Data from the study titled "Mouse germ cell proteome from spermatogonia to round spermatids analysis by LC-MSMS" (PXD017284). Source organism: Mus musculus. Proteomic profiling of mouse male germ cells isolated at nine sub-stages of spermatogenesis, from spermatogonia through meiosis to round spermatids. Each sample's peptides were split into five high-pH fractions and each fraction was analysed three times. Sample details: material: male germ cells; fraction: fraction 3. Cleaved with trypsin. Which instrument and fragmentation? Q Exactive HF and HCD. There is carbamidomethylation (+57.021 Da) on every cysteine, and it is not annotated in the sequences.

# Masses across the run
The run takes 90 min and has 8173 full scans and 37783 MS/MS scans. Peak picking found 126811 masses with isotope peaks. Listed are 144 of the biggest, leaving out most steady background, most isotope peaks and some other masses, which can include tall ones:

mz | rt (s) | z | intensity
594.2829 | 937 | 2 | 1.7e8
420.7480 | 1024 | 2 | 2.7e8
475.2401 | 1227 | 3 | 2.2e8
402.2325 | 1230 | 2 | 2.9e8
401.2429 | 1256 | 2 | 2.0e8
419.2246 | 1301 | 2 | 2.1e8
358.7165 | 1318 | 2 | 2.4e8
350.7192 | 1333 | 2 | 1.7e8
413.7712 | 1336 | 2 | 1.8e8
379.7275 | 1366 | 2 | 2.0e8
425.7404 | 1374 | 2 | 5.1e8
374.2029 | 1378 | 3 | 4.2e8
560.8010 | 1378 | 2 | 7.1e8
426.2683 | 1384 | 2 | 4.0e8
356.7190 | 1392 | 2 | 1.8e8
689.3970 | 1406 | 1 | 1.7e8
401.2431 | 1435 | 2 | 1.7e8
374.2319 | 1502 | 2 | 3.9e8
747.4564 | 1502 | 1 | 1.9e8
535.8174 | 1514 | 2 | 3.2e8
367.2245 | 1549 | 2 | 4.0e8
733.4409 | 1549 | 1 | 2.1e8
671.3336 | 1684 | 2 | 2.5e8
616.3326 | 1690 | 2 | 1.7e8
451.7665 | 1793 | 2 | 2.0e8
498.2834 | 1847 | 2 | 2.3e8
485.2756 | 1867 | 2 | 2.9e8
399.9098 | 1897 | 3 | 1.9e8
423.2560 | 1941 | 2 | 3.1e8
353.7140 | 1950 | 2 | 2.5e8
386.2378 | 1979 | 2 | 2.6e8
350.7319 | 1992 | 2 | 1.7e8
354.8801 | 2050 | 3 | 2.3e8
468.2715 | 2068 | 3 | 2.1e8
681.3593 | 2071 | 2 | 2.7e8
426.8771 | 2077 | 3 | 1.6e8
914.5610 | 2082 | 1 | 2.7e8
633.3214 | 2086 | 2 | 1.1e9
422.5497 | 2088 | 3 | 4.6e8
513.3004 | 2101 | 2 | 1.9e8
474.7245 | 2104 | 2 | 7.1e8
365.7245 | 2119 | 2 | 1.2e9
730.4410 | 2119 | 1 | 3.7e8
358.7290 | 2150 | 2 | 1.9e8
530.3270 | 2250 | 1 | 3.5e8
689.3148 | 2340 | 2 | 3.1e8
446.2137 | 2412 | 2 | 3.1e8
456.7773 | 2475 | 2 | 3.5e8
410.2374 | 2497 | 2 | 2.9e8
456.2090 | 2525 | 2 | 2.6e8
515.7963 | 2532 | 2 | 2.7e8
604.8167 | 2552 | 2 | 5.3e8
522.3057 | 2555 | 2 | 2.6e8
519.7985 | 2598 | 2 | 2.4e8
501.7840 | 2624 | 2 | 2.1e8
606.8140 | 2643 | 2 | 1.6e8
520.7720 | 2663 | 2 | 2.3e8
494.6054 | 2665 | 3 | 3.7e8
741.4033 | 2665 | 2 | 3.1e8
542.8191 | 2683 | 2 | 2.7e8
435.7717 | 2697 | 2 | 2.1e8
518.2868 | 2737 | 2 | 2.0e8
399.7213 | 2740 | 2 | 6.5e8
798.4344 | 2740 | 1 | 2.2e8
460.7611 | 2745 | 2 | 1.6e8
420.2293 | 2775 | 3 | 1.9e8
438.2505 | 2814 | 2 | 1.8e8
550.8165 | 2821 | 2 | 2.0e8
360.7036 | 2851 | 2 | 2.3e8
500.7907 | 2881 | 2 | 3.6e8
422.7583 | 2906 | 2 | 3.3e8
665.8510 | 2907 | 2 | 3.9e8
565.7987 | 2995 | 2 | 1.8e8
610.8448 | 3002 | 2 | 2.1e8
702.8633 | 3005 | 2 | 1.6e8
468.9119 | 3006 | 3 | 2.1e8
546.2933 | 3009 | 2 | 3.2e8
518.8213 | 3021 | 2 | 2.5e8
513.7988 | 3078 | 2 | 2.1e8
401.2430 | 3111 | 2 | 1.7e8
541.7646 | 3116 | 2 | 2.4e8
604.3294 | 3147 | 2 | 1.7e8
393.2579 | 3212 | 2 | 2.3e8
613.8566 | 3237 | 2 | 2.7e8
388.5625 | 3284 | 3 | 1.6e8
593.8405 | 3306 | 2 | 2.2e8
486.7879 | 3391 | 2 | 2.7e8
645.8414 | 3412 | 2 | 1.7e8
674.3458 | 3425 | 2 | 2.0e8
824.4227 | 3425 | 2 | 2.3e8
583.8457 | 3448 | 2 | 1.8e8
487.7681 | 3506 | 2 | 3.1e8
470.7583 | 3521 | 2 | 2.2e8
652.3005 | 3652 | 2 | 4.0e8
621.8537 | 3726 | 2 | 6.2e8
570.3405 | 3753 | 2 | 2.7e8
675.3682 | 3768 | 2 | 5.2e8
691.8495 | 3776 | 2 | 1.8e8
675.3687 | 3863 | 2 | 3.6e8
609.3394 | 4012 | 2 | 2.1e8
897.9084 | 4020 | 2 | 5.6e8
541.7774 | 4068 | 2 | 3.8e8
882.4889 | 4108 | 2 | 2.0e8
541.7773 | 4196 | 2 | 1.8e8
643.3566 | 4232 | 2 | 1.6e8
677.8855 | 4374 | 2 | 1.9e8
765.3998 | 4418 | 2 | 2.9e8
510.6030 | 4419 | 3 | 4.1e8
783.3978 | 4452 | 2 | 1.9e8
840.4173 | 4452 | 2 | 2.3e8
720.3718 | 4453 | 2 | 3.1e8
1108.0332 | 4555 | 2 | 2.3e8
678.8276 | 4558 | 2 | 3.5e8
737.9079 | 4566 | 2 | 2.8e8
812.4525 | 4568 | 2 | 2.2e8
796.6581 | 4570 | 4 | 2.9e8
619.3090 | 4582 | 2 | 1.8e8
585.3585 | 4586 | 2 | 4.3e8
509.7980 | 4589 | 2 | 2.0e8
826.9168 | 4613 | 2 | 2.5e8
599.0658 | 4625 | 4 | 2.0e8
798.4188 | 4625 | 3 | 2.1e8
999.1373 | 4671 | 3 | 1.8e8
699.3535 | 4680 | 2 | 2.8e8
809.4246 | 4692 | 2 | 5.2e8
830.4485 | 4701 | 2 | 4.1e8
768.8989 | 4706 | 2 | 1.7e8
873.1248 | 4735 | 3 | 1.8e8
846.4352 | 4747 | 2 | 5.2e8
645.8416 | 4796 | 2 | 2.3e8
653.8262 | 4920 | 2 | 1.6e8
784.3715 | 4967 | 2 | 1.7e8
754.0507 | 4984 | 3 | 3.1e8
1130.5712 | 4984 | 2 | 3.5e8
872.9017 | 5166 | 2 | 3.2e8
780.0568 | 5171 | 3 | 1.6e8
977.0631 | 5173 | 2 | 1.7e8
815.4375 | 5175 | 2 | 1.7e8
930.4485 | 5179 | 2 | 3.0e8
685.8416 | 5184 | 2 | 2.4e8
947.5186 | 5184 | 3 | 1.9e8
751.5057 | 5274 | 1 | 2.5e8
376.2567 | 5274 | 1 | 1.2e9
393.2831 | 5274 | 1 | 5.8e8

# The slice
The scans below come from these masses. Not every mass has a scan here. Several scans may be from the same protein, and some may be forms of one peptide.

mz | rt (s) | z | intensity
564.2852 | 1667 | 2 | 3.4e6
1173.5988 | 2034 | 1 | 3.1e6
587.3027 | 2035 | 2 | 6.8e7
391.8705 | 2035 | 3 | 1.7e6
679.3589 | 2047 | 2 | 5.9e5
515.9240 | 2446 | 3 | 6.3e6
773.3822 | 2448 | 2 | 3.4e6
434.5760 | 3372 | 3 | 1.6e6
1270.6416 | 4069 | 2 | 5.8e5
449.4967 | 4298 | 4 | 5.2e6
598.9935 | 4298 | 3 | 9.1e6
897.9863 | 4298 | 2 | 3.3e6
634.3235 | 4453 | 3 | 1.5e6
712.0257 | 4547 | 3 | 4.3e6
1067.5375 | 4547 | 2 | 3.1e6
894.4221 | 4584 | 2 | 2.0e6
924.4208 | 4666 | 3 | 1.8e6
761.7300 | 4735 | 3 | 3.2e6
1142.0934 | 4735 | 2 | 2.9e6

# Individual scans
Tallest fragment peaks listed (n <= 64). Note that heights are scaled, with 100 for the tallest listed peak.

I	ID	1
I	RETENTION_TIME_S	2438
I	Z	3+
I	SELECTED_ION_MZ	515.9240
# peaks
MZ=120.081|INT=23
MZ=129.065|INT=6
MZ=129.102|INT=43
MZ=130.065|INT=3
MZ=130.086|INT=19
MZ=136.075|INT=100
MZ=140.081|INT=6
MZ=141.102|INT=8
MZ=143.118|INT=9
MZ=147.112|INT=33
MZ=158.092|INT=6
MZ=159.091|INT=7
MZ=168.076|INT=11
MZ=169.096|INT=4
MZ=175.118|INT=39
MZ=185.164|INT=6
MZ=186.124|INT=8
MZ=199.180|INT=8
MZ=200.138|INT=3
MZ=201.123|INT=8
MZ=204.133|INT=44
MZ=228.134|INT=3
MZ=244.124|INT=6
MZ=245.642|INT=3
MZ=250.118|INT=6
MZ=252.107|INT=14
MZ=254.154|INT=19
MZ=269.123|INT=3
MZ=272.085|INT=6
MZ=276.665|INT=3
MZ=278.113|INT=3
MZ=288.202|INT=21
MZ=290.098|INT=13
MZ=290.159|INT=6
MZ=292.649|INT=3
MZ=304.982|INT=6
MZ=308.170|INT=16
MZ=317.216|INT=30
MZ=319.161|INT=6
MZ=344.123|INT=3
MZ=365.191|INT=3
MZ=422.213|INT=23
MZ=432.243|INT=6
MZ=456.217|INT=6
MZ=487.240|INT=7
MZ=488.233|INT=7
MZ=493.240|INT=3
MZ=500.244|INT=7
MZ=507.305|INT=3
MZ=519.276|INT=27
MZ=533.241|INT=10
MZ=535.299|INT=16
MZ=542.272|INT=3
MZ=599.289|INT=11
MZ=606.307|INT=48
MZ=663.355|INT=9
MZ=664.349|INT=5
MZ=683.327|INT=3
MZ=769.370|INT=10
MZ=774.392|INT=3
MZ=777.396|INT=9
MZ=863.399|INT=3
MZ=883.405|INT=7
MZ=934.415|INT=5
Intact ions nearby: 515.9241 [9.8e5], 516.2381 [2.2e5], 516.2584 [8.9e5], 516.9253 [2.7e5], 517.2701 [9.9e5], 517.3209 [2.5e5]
Sequences that fit: {"GLHNLQNYSSDLGK": "99%"}
Peak labels:
y1-H2O+	129.102
y1-NH3+	130.086
Y immonium	136.075
a2+	143.118
y1+	147.112
y2-H2O+	186.124
internal-NL-CO	200.138
y2+	204.133
internal-NL	228.134
internal-NY-CO	250.118
internal-HN	252.107
internal-SSD-H2O	272.085
internal-NY	278.113
internal-SSD	290.098
b3-H2O+	290.159
b3+	308.170
y3+	317.216
internal-LHN	365.191
b4+	422.213
y4+	432.243
a5+	507.305
y5+	519.276
b5+	535.299
y6+	606.307
b6+	663.355
y7+	769.370
b7+	777.396
y8+	883.405

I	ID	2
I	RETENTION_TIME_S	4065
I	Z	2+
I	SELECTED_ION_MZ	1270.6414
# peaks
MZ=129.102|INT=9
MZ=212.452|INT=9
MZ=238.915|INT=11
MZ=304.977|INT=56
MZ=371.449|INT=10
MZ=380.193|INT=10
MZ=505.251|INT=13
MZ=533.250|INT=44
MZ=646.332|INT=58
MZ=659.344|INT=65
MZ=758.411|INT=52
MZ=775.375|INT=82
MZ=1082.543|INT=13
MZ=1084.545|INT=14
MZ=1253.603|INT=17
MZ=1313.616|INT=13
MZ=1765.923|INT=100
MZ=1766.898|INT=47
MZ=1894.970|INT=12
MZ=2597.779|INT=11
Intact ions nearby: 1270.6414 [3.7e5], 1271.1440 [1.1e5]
Sequences that fit: {"FTFHLEPQVQAAQVADVPATSQR": "60%"}
Peak labels:
internal-HLE	380.193
a4+	505.251
b4+	533.250
b5+	646.332
y6+	659.344
y7+	758.411
b6+	775.375
y17+	1765.923
y18+	1894.970

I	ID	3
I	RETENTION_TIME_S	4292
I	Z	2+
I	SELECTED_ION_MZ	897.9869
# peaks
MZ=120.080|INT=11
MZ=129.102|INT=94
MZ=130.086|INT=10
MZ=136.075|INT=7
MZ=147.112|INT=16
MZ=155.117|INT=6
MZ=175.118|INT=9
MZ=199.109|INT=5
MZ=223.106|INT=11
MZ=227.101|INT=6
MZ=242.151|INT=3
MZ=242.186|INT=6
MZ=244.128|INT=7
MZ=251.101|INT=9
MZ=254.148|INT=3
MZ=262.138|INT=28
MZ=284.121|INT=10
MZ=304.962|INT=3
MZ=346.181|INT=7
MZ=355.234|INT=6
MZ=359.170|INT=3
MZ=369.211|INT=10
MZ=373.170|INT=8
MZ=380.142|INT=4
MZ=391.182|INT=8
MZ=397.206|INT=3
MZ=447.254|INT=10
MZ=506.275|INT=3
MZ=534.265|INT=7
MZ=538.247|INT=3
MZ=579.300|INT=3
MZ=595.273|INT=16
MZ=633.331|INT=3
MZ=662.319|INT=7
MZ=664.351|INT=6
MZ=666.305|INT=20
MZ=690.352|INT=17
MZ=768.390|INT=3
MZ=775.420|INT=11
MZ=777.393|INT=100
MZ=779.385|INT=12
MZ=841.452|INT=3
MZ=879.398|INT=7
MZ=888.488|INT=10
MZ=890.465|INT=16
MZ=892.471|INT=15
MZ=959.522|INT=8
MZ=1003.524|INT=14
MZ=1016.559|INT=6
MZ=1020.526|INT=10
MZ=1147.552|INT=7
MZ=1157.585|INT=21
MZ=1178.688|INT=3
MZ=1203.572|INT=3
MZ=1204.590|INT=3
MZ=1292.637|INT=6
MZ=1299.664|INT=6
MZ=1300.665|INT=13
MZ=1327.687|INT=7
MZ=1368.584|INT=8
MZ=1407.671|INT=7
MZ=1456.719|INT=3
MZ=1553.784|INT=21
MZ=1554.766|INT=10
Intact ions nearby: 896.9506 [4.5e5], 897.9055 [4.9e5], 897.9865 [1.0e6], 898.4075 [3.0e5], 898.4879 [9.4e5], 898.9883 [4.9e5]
Sequences that fit: {"LKPEGLHQLLAGFEDK": "99%"}
Peak labels:
F immonium	120.080
y1-H2O+	129.102
y1-NH3+	130.086
y1+	147.112
internal-PE	227.101
b2+	242.186
y2-H2O+	244.128
y2+	262.138
internal-PEG	284.121
internal-QLL	355.234
y3-H2O+	373.170
y3+	391.182
internal-PEGL	397.206
internal-PEGLH	534.265
y4+	538.247
y10++	579.300
y5+	595.273
internal-PEGLHQ	662.319
y12++	664.351
y6+	666.305
y14-H2O++	768.390
y14++	777.393
y7+	779.385
y15++	841.452
y8+	892.471
y9-NH3+	1003.524
y9+	1020.526
y10+	1157.585
y12+	1327.687
y13+	1456.719
y14+	1553.784

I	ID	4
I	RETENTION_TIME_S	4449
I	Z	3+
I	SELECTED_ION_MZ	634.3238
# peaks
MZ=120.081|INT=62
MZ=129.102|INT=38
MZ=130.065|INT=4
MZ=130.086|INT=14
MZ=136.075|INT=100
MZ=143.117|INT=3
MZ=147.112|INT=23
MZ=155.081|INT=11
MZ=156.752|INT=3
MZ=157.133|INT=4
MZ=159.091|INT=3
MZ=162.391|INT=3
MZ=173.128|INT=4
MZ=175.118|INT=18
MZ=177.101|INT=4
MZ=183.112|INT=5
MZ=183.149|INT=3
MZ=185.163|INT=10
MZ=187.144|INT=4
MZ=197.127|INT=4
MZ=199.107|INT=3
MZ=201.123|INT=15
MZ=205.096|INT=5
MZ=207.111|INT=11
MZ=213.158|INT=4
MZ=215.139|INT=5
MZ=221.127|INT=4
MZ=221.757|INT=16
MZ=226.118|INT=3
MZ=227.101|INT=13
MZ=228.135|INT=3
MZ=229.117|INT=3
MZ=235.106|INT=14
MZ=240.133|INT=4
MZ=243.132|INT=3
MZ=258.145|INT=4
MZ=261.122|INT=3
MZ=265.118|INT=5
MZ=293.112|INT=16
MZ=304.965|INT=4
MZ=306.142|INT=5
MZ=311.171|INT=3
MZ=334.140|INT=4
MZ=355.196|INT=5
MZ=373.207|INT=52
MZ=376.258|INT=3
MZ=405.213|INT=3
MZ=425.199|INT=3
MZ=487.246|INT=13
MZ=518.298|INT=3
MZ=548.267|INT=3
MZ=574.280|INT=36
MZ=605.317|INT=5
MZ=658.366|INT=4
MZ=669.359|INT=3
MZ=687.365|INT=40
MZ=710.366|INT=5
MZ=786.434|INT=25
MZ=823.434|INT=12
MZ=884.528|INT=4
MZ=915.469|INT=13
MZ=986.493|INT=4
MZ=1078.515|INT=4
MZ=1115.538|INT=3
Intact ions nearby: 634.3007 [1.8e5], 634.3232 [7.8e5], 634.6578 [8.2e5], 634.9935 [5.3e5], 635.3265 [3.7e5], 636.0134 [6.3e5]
Sequences that fit: {"FKEISFAYEVLSNPEK": "99%"}
Peak labels:
F immonium	120.081
y1-H2O+	129.102
y1-NH3+	130.086
Y immonium	136.075
y1+	147.112
internal-IS-CO	173.128
internal-IS-H2O	183.112
internal-VL-CO	185.163
internal-PE-CO	199.107
internal-IS	201.123
internal-SF-CO	207.111
internal-VL	213.158
internal-EI-CO	215.139
internal-PE	227.101
internal-EV	229.117
internal-SF	235.106
internal-EI	243.132
y2-H2O+	258.145
internal-YE-CO	265.118
internal-YE	293.112
internal-SFA	306.142
y3-H2O+	355.196
y3+	373.207
b3+	405.213
y4+	487.246
b4+	518.298
y5+	574.280
y6-H2O+	669.359
y6+	687.365
y7+	786.434
b7+	823.434
y8+	915.469
b8+	986.493
b9+	1115.538

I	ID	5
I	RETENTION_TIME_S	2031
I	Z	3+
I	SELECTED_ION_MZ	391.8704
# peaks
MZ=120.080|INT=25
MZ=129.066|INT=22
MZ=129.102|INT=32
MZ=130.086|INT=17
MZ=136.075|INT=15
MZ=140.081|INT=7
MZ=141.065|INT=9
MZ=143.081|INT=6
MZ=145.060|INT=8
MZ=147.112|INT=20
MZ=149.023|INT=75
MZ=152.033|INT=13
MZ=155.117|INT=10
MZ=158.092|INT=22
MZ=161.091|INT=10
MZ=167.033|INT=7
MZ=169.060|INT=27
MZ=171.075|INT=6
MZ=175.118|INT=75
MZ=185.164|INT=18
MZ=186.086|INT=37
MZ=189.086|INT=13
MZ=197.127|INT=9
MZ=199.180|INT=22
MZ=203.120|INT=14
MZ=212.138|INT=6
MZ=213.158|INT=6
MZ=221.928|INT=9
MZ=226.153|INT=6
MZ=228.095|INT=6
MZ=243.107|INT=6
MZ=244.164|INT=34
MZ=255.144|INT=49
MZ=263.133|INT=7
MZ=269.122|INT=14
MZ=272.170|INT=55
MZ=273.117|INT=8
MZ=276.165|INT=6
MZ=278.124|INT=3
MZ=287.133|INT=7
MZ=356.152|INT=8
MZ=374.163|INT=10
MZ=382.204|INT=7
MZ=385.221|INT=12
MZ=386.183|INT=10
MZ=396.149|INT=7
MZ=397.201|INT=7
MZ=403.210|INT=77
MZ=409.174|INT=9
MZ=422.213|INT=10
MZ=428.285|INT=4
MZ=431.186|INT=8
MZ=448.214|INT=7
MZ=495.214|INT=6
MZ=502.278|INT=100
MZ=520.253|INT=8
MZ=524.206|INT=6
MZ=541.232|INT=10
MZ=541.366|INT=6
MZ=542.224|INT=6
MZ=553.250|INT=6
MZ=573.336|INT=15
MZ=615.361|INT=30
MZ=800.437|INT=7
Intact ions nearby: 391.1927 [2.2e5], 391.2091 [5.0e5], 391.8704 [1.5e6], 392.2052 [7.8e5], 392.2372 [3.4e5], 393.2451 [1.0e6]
Sequences that fit: {"GQTSGQIVMPR": "99%"}
Peak labels:
internal-SG	145.060
a2+	158.092
internal-TS-CO	161.091
b2-NH3+	169.060
internal-TS-H2O	171.075
y1+	175.118
internal-IV-CO	185.164
b2+	186.086
internal-TS	189.086
internal-IV	213.158
y2-NH3+	255.144
b3-H2O+	269.122
y2+	272.170
internal-SGQ	273.117
b3+	287.133
b4-H2O+	356.152
b4+	374.163
y3-NH3+	386.183
y3+	403.210
b5+	431.186
y4+	502.278
b6-H2O+	541.232
y5+	615.361
y7+	800.437

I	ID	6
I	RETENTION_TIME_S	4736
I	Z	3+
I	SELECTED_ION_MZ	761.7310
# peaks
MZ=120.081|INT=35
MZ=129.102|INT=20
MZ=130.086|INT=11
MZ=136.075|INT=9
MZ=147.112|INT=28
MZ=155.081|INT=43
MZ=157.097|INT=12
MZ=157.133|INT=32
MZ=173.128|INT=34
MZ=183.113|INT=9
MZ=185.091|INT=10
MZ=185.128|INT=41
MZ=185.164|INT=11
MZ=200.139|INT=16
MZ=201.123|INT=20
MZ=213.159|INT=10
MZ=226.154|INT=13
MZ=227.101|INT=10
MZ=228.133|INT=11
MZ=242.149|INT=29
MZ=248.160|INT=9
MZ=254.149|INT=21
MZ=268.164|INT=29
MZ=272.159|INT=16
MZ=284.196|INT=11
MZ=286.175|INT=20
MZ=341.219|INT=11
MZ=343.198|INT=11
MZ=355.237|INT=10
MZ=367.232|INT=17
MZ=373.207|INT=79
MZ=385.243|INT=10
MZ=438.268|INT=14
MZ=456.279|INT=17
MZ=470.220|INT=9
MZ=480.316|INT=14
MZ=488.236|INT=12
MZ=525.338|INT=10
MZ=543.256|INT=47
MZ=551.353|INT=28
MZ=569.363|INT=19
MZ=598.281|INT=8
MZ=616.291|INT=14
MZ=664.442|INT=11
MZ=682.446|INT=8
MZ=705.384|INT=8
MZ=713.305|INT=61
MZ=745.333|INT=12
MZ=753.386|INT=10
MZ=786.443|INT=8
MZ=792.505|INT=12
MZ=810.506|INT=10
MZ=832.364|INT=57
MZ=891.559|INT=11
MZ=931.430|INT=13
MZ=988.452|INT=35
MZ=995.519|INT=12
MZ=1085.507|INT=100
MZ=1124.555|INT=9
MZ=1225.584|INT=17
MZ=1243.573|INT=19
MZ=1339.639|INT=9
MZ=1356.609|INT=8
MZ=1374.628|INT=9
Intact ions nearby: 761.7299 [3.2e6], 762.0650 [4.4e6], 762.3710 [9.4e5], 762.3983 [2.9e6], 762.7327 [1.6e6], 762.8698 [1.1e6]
Sequences that fit: {"LATVALLQVMGTPGVSEQDPEK": "99%"}
Peak labels:
y1-H2O+	129.102
y1-NH3+	130.086
y1+	147.112
internal-PG	155.081
internal-GV	157.097
a2+	157.133
internal-TV-CO	173.128
internal-TV-H2O	183.113
b2+	185.128
internal-QV-CO	200.139
internal-TV	201.123
internal-PE	227.101
internal-QV	228.133
internal-LQ	242.149
internal-PGV	254.149
b3-H2O+	268.164
internal-ATV	272.159
internal-VAL	284.196
b3+	286.175
internal-LQV	341.219
internal-ATVA	343.198
b4-H2O+	367.232
y3+	373.207
b4+	385.243
b5-H2O+	438.268
b5+	456.279
y4-H2O+	470.220
y4+	488.236
y10++	543.256
b6-H2O+	551.353
b6+	569.363
y5-H2O+	598.281
y5+	616.291
b7-H2O+	664.442
b7+	682.446
y6+	745.333
b8+	810.506
y7+	832.364
b9-H2O+	891.559
y8+	931.430
y9+	988.452
y10+	1085.507
y12+	1243.573
y13-H2O+	1356.609

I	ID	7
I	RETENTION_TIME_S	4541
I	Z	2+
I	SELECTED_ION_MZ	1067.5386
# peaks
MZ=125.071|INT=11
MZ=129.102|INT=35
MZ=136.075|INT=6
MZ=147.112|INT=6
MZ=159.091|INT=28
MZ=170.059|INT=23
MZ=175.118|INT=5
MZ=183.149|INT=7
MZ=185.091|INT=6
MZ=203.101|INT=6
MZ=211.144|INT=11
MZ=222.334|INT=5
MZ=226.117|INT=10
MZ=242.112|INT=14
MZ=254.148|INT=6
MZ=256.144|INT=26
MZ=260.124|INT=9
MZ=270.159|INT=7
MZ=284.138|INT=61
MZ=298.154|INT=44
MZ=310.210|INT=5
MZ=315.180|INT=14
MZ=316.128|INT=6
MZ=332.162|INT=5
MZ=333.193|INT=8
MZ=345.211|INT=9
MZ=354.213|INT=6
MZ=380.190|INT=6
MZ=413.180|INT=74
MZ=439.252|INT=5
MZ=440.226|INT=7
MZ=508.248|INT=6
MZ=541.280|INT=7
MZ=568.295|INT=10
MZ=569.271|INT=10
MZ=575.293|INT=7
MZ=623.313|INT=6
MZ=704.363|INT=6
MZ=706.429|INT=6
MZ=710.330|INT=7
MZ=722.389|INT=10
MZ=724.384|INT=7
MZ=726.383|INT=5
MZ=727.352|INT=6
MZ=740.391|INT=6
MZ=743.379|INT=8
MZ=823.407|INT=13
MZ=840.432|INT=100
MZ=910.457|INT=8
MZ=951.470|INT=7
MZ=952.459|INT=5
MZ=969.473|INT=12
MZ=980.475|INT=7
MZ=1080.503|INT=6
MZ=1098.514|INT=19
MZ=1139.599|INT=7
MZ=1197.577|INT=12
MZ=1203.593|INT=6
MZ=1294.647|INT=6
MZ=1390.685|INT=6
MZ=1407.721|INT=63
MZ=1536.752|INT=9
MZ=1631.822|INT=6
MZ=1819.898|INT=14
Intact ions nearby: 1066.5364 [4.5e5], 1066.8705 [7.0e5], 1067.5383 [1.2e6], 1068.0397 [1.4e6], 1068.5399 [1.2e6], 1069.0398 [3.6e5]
Sequences that fit: {"WKPWEPLVEEPPANQWK": "99%"}
Peak labels:
y1-H2O+	129.102
y1+	147.112
W immonium	159.091
internal-PL-CO	183.149
internal-PL	211.144
internal-PW-CO	256.144
internal-PW	284.138
b2-NH3+	298.154
internal-PLV	310.210
b2+	315.180
internal-WE	316.128
y2+	333.193
internal-PPAN	380.190
internal-PWE	413.180
internal-EPLV	439.252
internal-PPANQ	508.248
internal-PLVEE	568.295
y4+	575.293
internal-PWEPL	623.313
y12++	704.363
b5-NH3+	710.330
b5+	727.352
y6+	743.379
y7-NH3+	823.407
y7+	840.432
y15++	910.457
y8-H2O+	951.470
y8+	969.473
y9-H2O+	1080.503
y9+	1098.514
y10+	1197.577
b10+	1294.647
y12-NH3+	1390.685
y12+	1407.721
y13+	1536.752
y15+	1819.898

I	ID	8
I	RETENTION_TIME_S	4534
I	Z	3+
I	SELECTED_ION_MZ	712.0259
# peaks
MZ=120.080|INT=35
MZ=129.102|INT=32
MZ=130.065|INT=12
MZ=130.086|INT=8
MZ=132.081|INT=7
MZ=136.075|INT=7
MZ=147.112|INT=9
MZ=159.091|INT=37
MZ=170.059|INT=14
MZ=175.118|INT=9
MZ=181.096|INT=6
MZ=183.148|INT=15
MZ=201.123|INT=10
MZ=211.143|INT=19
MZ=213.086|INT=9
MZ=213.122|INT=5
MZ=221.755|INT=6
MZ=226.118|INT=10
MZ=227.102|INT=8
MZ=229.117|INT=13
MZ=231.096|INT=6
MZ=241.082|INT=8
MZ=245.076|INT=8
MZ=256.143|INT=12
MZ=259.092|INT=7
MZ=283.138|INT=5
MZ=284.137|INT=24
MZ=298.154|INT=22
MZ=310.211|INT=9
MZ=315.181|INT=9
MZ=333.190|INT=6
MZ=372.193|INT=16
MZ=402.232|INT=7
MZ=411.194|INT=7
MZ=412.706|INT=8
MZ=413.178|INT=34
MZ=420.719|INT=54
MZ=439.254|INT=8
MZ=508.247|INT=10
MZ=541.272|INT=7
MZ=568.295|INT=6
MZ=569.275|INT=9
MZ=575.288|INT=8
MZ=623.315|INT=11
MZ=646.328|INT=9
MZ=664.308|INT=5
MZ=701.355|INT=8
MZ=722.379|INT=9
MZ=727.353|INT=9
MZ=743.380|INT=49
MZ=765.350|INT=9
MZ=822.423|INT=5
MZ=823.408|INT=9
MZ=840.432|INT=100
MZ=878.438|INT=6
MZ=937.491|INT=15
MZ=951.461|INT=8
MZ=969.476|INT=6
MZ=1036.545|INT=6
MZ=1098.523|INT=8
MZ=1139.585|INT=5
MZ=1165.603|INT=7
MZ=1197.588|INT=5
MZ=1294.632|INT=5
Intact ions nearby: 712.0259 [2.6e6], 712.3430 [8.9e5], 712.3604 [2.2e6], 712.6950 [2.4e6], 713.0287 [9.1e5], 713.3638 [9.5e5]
The same neutral mass as scan 7, at another charge and at about the same time. Recurring here: that scan's y1+, y2+, y4+, y6+, y7+, y8+, y9+ and y10+.
Sequences that fit: {"WKPWEPLVEEPPANQWK": "99%"}
Peak labels:
y1-H2O+	129.102
y1-NH3+	130.086
y1+	147.112
W immonium	159.091
internal-PL-CO	183.148
internal-VE-CO	201.123
internal-PL	211.143
internal-EP	227.102
internal-VE	229.117
internal-EE-CO	231.096
internal-EE-H2O	241.082
internal-PW-CO	256.143
internal-EE	259.092
internal-PAN	283.138
internal-PW	284.137
b2-NH3+	298.154
internal-PLV	310.211
b2+	315.181
y2+	333.190
y6++	372.193
internal-PANQ	411.194
b6++	412.706
internal-PWE	413.178
y7++	420.719
internal-EPLV	439.254
internal-PPANQ	508.247
internal-KPWE	541.272
internal-PLVEE	568.295
y4+	575.288
internal-PWEPL	623.315
y5+	646.328
internal-PWEPLV	722.379
b5+	727.353
y6+	743.380
y7-NH3+	823.408
y7+	840.432
b7+	937.491
y8-H2O+	951.461
y8+	969.476
y9+	1098.523
b9+	1165.603
y10+	1197.588
b10+	1294.632

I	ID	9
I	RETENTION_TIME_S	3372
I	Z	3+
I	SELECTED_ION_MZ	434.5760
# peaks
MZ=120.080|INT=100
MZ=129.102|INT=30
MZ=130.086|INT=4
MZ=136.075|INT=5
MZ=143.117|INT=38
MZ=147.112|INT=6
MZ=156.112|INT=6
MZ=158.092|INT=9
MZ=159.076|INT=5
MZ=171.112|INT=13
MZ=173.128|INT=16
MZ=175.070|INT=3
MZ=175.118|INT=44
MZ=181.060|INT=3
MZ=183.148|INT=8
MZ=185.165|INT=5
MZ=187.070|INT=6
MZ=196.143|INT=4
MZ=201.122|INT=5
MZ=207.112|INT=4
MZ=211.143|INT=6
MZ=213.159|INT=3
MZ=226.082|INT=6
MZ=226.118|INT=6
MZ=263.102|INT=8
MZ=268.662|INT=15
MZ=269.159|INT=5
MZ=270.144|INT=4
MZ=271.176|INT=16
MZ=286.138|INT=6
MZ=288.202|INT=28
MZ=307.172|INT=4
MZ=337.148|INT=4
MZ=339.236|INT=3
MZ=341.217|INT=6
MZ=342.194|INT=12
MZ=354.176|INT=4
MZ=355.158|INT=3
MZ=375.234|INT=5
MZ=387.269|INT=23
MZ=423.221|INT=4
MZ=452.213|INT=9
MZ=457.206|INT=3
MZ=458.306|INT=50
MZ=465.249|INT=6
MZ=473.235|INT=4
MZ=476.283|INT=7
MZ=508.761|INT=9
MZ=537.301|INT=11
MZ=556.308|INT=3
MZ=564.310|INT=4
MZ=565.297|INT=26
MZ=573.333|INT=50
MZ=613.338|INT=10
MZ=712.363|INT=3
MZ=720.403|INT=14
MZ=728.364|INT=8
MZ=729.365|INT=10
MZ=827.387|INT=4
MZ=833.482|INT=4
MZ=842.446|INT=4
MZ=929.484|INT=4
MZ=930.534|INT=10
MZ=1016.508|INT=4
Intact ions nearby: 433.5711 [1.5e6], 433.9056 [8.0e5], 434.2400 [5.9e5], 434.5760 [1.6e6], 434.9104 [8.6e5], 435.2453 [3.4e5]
Sequences that fit: {"QDKPLFDAVIR": "99%"}
Peak labels:
F immonium	120.080
y1-NH3+	158.092
internal-DA-CO	159.076
y1+	175.118
internal-PL-CO	183.148
internal-VI-CO	185.165
internal-DA	187.070
internal-PL	211.143
internal-VI	213.159
b2-H2O+	226.082
b4-H2O++	226.118
internal-FD	263.102
y2-NH3+	271.176
internal-DAV	286.138
y2+	288.202
internal-KPL	339.236
b3-H2O+	354.176
b3-NH3+	355.158
y3+	387.269
b4-NH3+	452.213
y4+	458.306
internal-PLFD	473.235
y5-NH3+	556.308
b10++	564.310
b5-NH3+	565.297
y5+	573.333
b6-NH3+	712.363
y6+	720.403
b7-NH3+	827.387
y7+	833.482
y8+	930.534
Probably co-isolated: GLLSSLDHTSIR, 3+, precursor 433.57. Ions: b2+ 171.112, y3+ 375.234, y4+ 476.283, y5+ 613.338, y6+ 728.364

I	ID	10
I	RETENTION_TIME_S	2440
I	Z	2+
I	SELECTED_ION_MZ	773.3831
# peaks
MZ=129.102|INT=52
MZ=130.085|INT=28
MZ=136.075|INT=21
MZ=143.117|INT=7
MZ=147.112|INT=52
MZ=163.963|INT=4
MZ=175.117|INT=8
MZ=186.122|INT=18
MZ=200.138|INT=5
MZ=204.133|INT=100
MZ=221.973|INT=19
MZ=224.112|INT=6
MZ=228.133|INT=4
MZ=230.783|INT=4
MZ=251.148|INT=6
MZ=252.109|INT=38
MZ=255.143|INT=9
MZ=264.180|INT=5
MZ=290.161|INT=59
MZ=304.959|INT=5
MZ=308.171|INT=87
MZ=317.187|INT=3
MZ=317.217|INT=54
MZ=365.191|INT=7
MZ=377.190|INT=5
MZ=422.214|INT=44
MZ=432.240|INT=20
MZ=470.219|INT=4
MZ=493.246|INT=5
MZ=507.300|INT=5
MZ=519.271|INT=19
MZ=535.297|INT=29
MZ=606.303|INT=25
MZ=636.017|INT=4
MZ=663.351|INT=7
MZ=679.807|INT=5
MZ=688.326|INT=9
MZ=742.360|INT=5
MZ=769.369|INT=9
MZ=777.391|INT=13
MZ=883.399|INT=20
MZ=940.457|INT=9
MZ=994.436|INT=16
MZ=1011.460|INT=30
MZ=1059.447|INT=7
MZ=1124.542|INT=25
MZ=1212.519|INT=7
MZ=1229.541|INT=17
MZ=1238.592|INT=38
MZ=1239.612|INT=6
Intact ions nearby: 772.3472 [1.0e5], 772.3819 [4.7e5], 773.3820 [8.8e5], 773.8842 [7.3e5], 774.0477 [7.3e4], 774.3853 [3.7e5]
The same neutral mass as scan 1, in a different charge state and at about the same time. Recurring here: that scan's y1+, y2+, y3+, y4+, y5+, y6+, y7+ and y8+.
Sequences that fit: {"GLHNLQNYSSDLGK": "99%"}
Peak labels:
y1-H2O+	129.102
y1-NH3+	130.085
Y immonium	136.075
a2+	143.117
y1+	147.112
y2-H2O+	186.122
internal-NL-CO	200.138
y2+	204.133
internal-HN-CO	224.112
internal-NL	228.133
internal-LH	251.148
internal-HN	252.109
b3-H2O+	290.161
b3+	308.171
y3+	317.217
internal-LHN	365.191
b4+	422.214
y4+	432.240
internal-HNLQ	493.246
a5+	507.300
y5+	519.271
b5+	535.297
y6+	606.303
b6+	663.351
y12-NH3++	679.807
y12++	688.326
y7+	769.369
b7+	777.391
y8+	883.399
b8+	940.457
y9-NH3+	994.436
y9+	1011.460
y10+	1124.542
b11-NH3+	1212.519
b11+	1229.541
y11+	1238.592

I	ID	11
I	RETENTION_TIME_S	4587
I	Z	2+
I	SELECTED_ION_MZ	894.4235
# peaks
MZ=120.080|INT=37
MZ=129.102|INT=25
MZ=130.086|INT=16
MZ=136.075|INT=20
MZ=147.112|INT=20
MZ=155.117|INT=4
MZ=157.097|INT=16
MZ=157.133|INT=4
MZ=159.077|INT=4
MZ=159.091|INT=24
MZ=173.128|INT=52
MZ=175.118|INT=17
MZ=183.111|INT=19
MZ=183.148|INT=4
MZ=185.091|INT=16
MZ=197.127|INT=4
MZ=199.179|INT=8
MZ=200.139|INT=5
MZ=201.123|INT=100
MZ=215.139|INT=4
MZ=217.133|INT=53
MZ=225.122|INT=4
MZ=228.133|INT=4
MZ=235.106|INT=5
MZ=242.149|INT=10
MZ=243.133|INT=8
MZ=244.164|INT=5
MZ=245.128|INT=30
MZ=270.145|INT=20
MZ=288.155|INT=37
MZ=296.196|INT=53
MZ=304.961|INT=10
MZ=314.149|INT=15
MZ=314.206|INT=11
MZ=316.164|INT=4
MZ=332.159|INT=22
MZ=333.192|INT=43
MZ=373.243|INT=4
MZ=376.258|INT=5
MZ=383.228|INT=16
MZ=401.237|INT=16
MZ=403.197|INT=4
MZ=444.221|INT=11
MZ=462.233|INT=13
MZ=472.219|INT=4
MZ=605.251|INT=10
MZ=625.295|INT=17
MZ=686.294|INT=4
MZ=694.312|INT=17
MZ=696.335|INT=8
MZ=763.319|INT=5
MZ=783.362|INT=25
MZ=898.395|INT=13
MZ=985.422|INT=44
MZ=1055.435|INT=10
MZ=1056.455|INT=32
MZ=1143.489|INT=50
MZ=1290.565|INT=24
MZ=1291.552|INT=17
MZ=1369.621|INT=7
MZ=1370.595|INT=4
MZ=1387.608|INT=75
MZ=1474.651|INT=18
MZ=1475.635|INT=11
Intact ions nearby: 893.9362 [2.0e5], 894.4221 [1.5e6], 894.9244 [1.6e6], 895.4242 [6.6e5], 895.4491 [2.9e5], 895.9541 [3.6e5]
Sequences that fit: {"ISLSPFSASDSAYEWK": "99%"}
Peak labels:
F immonium	120.080
y1-H2O+	129.102
y1-NH3+	130.086
Y immonium	136.075
y1+	147.112
internal-SP-CO	157.097
internal-SA	159.077
W immonium	159.091
a2+	173.128
b2-H2O+	183.111
internal-SP	185.091
b2+	201.123
internal-PF-CO	217.133
internal-FS	235.106
internal-PF	245.128
internal-SLS-H2O	270.145
internal-SLS	288.155
b3-H2O+	296.196
internal-SPF-H2O	314.149
b3+	314.206
y2-NH3+	316.164
internal-SPF	332.159
y2+	333.192
a4+	373.243
b4-H2O+	383.228
b4+	401.237
internal-PFSA	403.197
y3-H2O+	444.221
y3+	462.233
internal-PFSASD	605.251
y4+	625.295
y12++	694.312
y5+	696.335
y6+	783.362
y7+	898.395
y8+	985.422
y9+	1056.455
y10+	1143.489
y11+	1290.565
y12-NH3+	1370.595
y12+	1387.608
y13+	1474.651

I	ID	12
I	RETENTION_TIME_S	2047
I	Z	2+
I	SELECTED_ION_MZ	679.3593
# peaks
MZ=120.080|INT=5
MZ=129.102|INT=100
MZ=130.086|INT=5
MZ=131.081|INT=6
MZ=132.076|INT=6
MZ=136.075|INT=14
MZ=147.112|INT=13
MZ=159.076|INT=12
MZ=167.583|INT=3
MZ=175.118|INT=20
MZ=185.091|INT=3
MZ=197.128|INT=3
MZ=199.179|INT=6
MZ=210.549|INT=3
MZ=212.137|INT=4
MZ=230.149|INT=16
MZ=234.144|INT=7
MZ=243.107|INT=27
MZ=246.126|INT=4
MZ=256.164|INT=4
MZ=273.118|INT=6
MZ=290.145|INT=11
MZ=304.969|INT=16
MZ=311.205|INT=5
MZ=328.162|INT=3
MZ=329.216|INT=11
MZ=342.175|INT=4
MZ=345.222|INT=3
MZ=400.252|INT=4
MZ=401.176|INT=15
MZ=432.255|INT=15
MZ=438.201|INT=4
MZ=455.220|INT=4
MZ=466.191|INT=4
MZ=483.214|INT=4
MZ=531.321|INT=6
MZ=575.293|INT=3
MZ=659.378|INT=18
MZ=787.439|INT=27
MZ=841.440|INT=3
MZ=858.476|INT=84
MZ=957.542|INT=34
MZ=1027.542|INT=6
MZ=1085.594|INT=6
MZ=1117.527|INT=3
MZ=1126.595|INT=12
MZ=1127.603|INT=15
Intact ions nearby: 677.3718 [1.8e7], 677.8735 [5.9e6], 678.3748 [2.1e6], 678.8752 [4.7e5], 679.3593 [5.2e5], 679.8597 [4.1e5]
Sequences that fit: {"SANQVAQQVSAVR": "99%"}
Peak labels:
a2+	131.081
b2+	159.076
y1+	175.118
internal-NQ	243.107
b3+	273.118
internal-AQQ	328.162
internal-NQV	342.175
y3+	345.222
b4+	401.176
y4+	432.255
b5-NH3+	483.214
y5+	531.321
y6+	659.378
y7+	787.439
y8+	858.476
y9+	957.542
y10+	1085.594

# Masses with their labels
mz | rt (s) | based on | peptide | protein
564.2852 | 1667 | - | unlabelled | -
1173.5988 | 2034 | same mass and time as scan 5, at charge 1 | GQTSGQIVMPR | Itpa
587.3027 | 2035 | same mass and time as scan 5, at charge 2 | GQTSGQIVMPR | Itpa
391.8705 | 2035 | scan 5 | GQTSGQIVMPR | Itpa
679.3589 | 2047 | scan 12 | SANQVAQQVSAVR | Dicer1
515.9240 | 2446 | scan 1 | GLHNLQNYSSDLGK | Timeless
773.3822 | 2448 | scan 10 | GLHNLQNYSSDLGK | Timeless
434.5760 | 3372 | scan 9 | QDKPLFDAVIR | Timeless
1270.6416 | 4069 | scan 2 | FTFHLEPQVQAAQVADVPATSQR (uncertain) | Ccdc22, if the peptide is right
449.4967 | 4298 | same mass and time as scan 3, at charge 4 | LKPEGLHQLLAGFEDK | Itpa
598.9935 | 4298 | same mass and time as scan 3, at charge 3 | LKPEGLHQLLAGFEDK | Itpa
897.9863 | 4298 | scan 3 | LKPEGLHQLLAGFEDK | Itpa
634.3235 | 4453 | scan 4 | FKEISFAYEVLSNPEK | Dnaja2
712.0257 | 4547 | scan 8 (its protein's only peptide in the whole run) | WKPWEPLVEEPPANQWK | Ndufa5 (rests on one peptide)
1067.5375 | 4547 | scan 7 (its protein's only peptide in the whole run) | WKPWEPLVEEPPANQWK | Ndufa5 (rests on one peptide)
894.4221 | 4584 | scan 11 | ISLSPFSASDSAYEWK | Dicer1
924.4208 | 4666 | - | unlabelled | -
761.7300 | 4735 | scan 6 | LATVALLQVMGTPGVSEQDPEK | Rex1bd
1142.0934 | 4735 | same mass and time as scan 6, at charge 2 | LATVALLQVMGTPGVSEQDPEK | Rex1bd

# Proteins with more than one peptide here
- Scans 1, 9 and 10: 2 peptides of Protein timeless homolog (Timeless, Q9R1X4). These scans cover residues 74-84 and 300-313 of its 1197 residues.
- Scans 3 and 5: 2 peptides of Inosine triphosphate pyrophosphatase (Itpa, Q9D892). These scans cover residues 95-110 and 134-144 of its 198 residues.
- Scans 11 and 12: 2 peptides of Endoribonuclease Dicer (Dicer1, Q8R418). These scans cover residues 102-114 and 1463-1478 of its 1916 residues.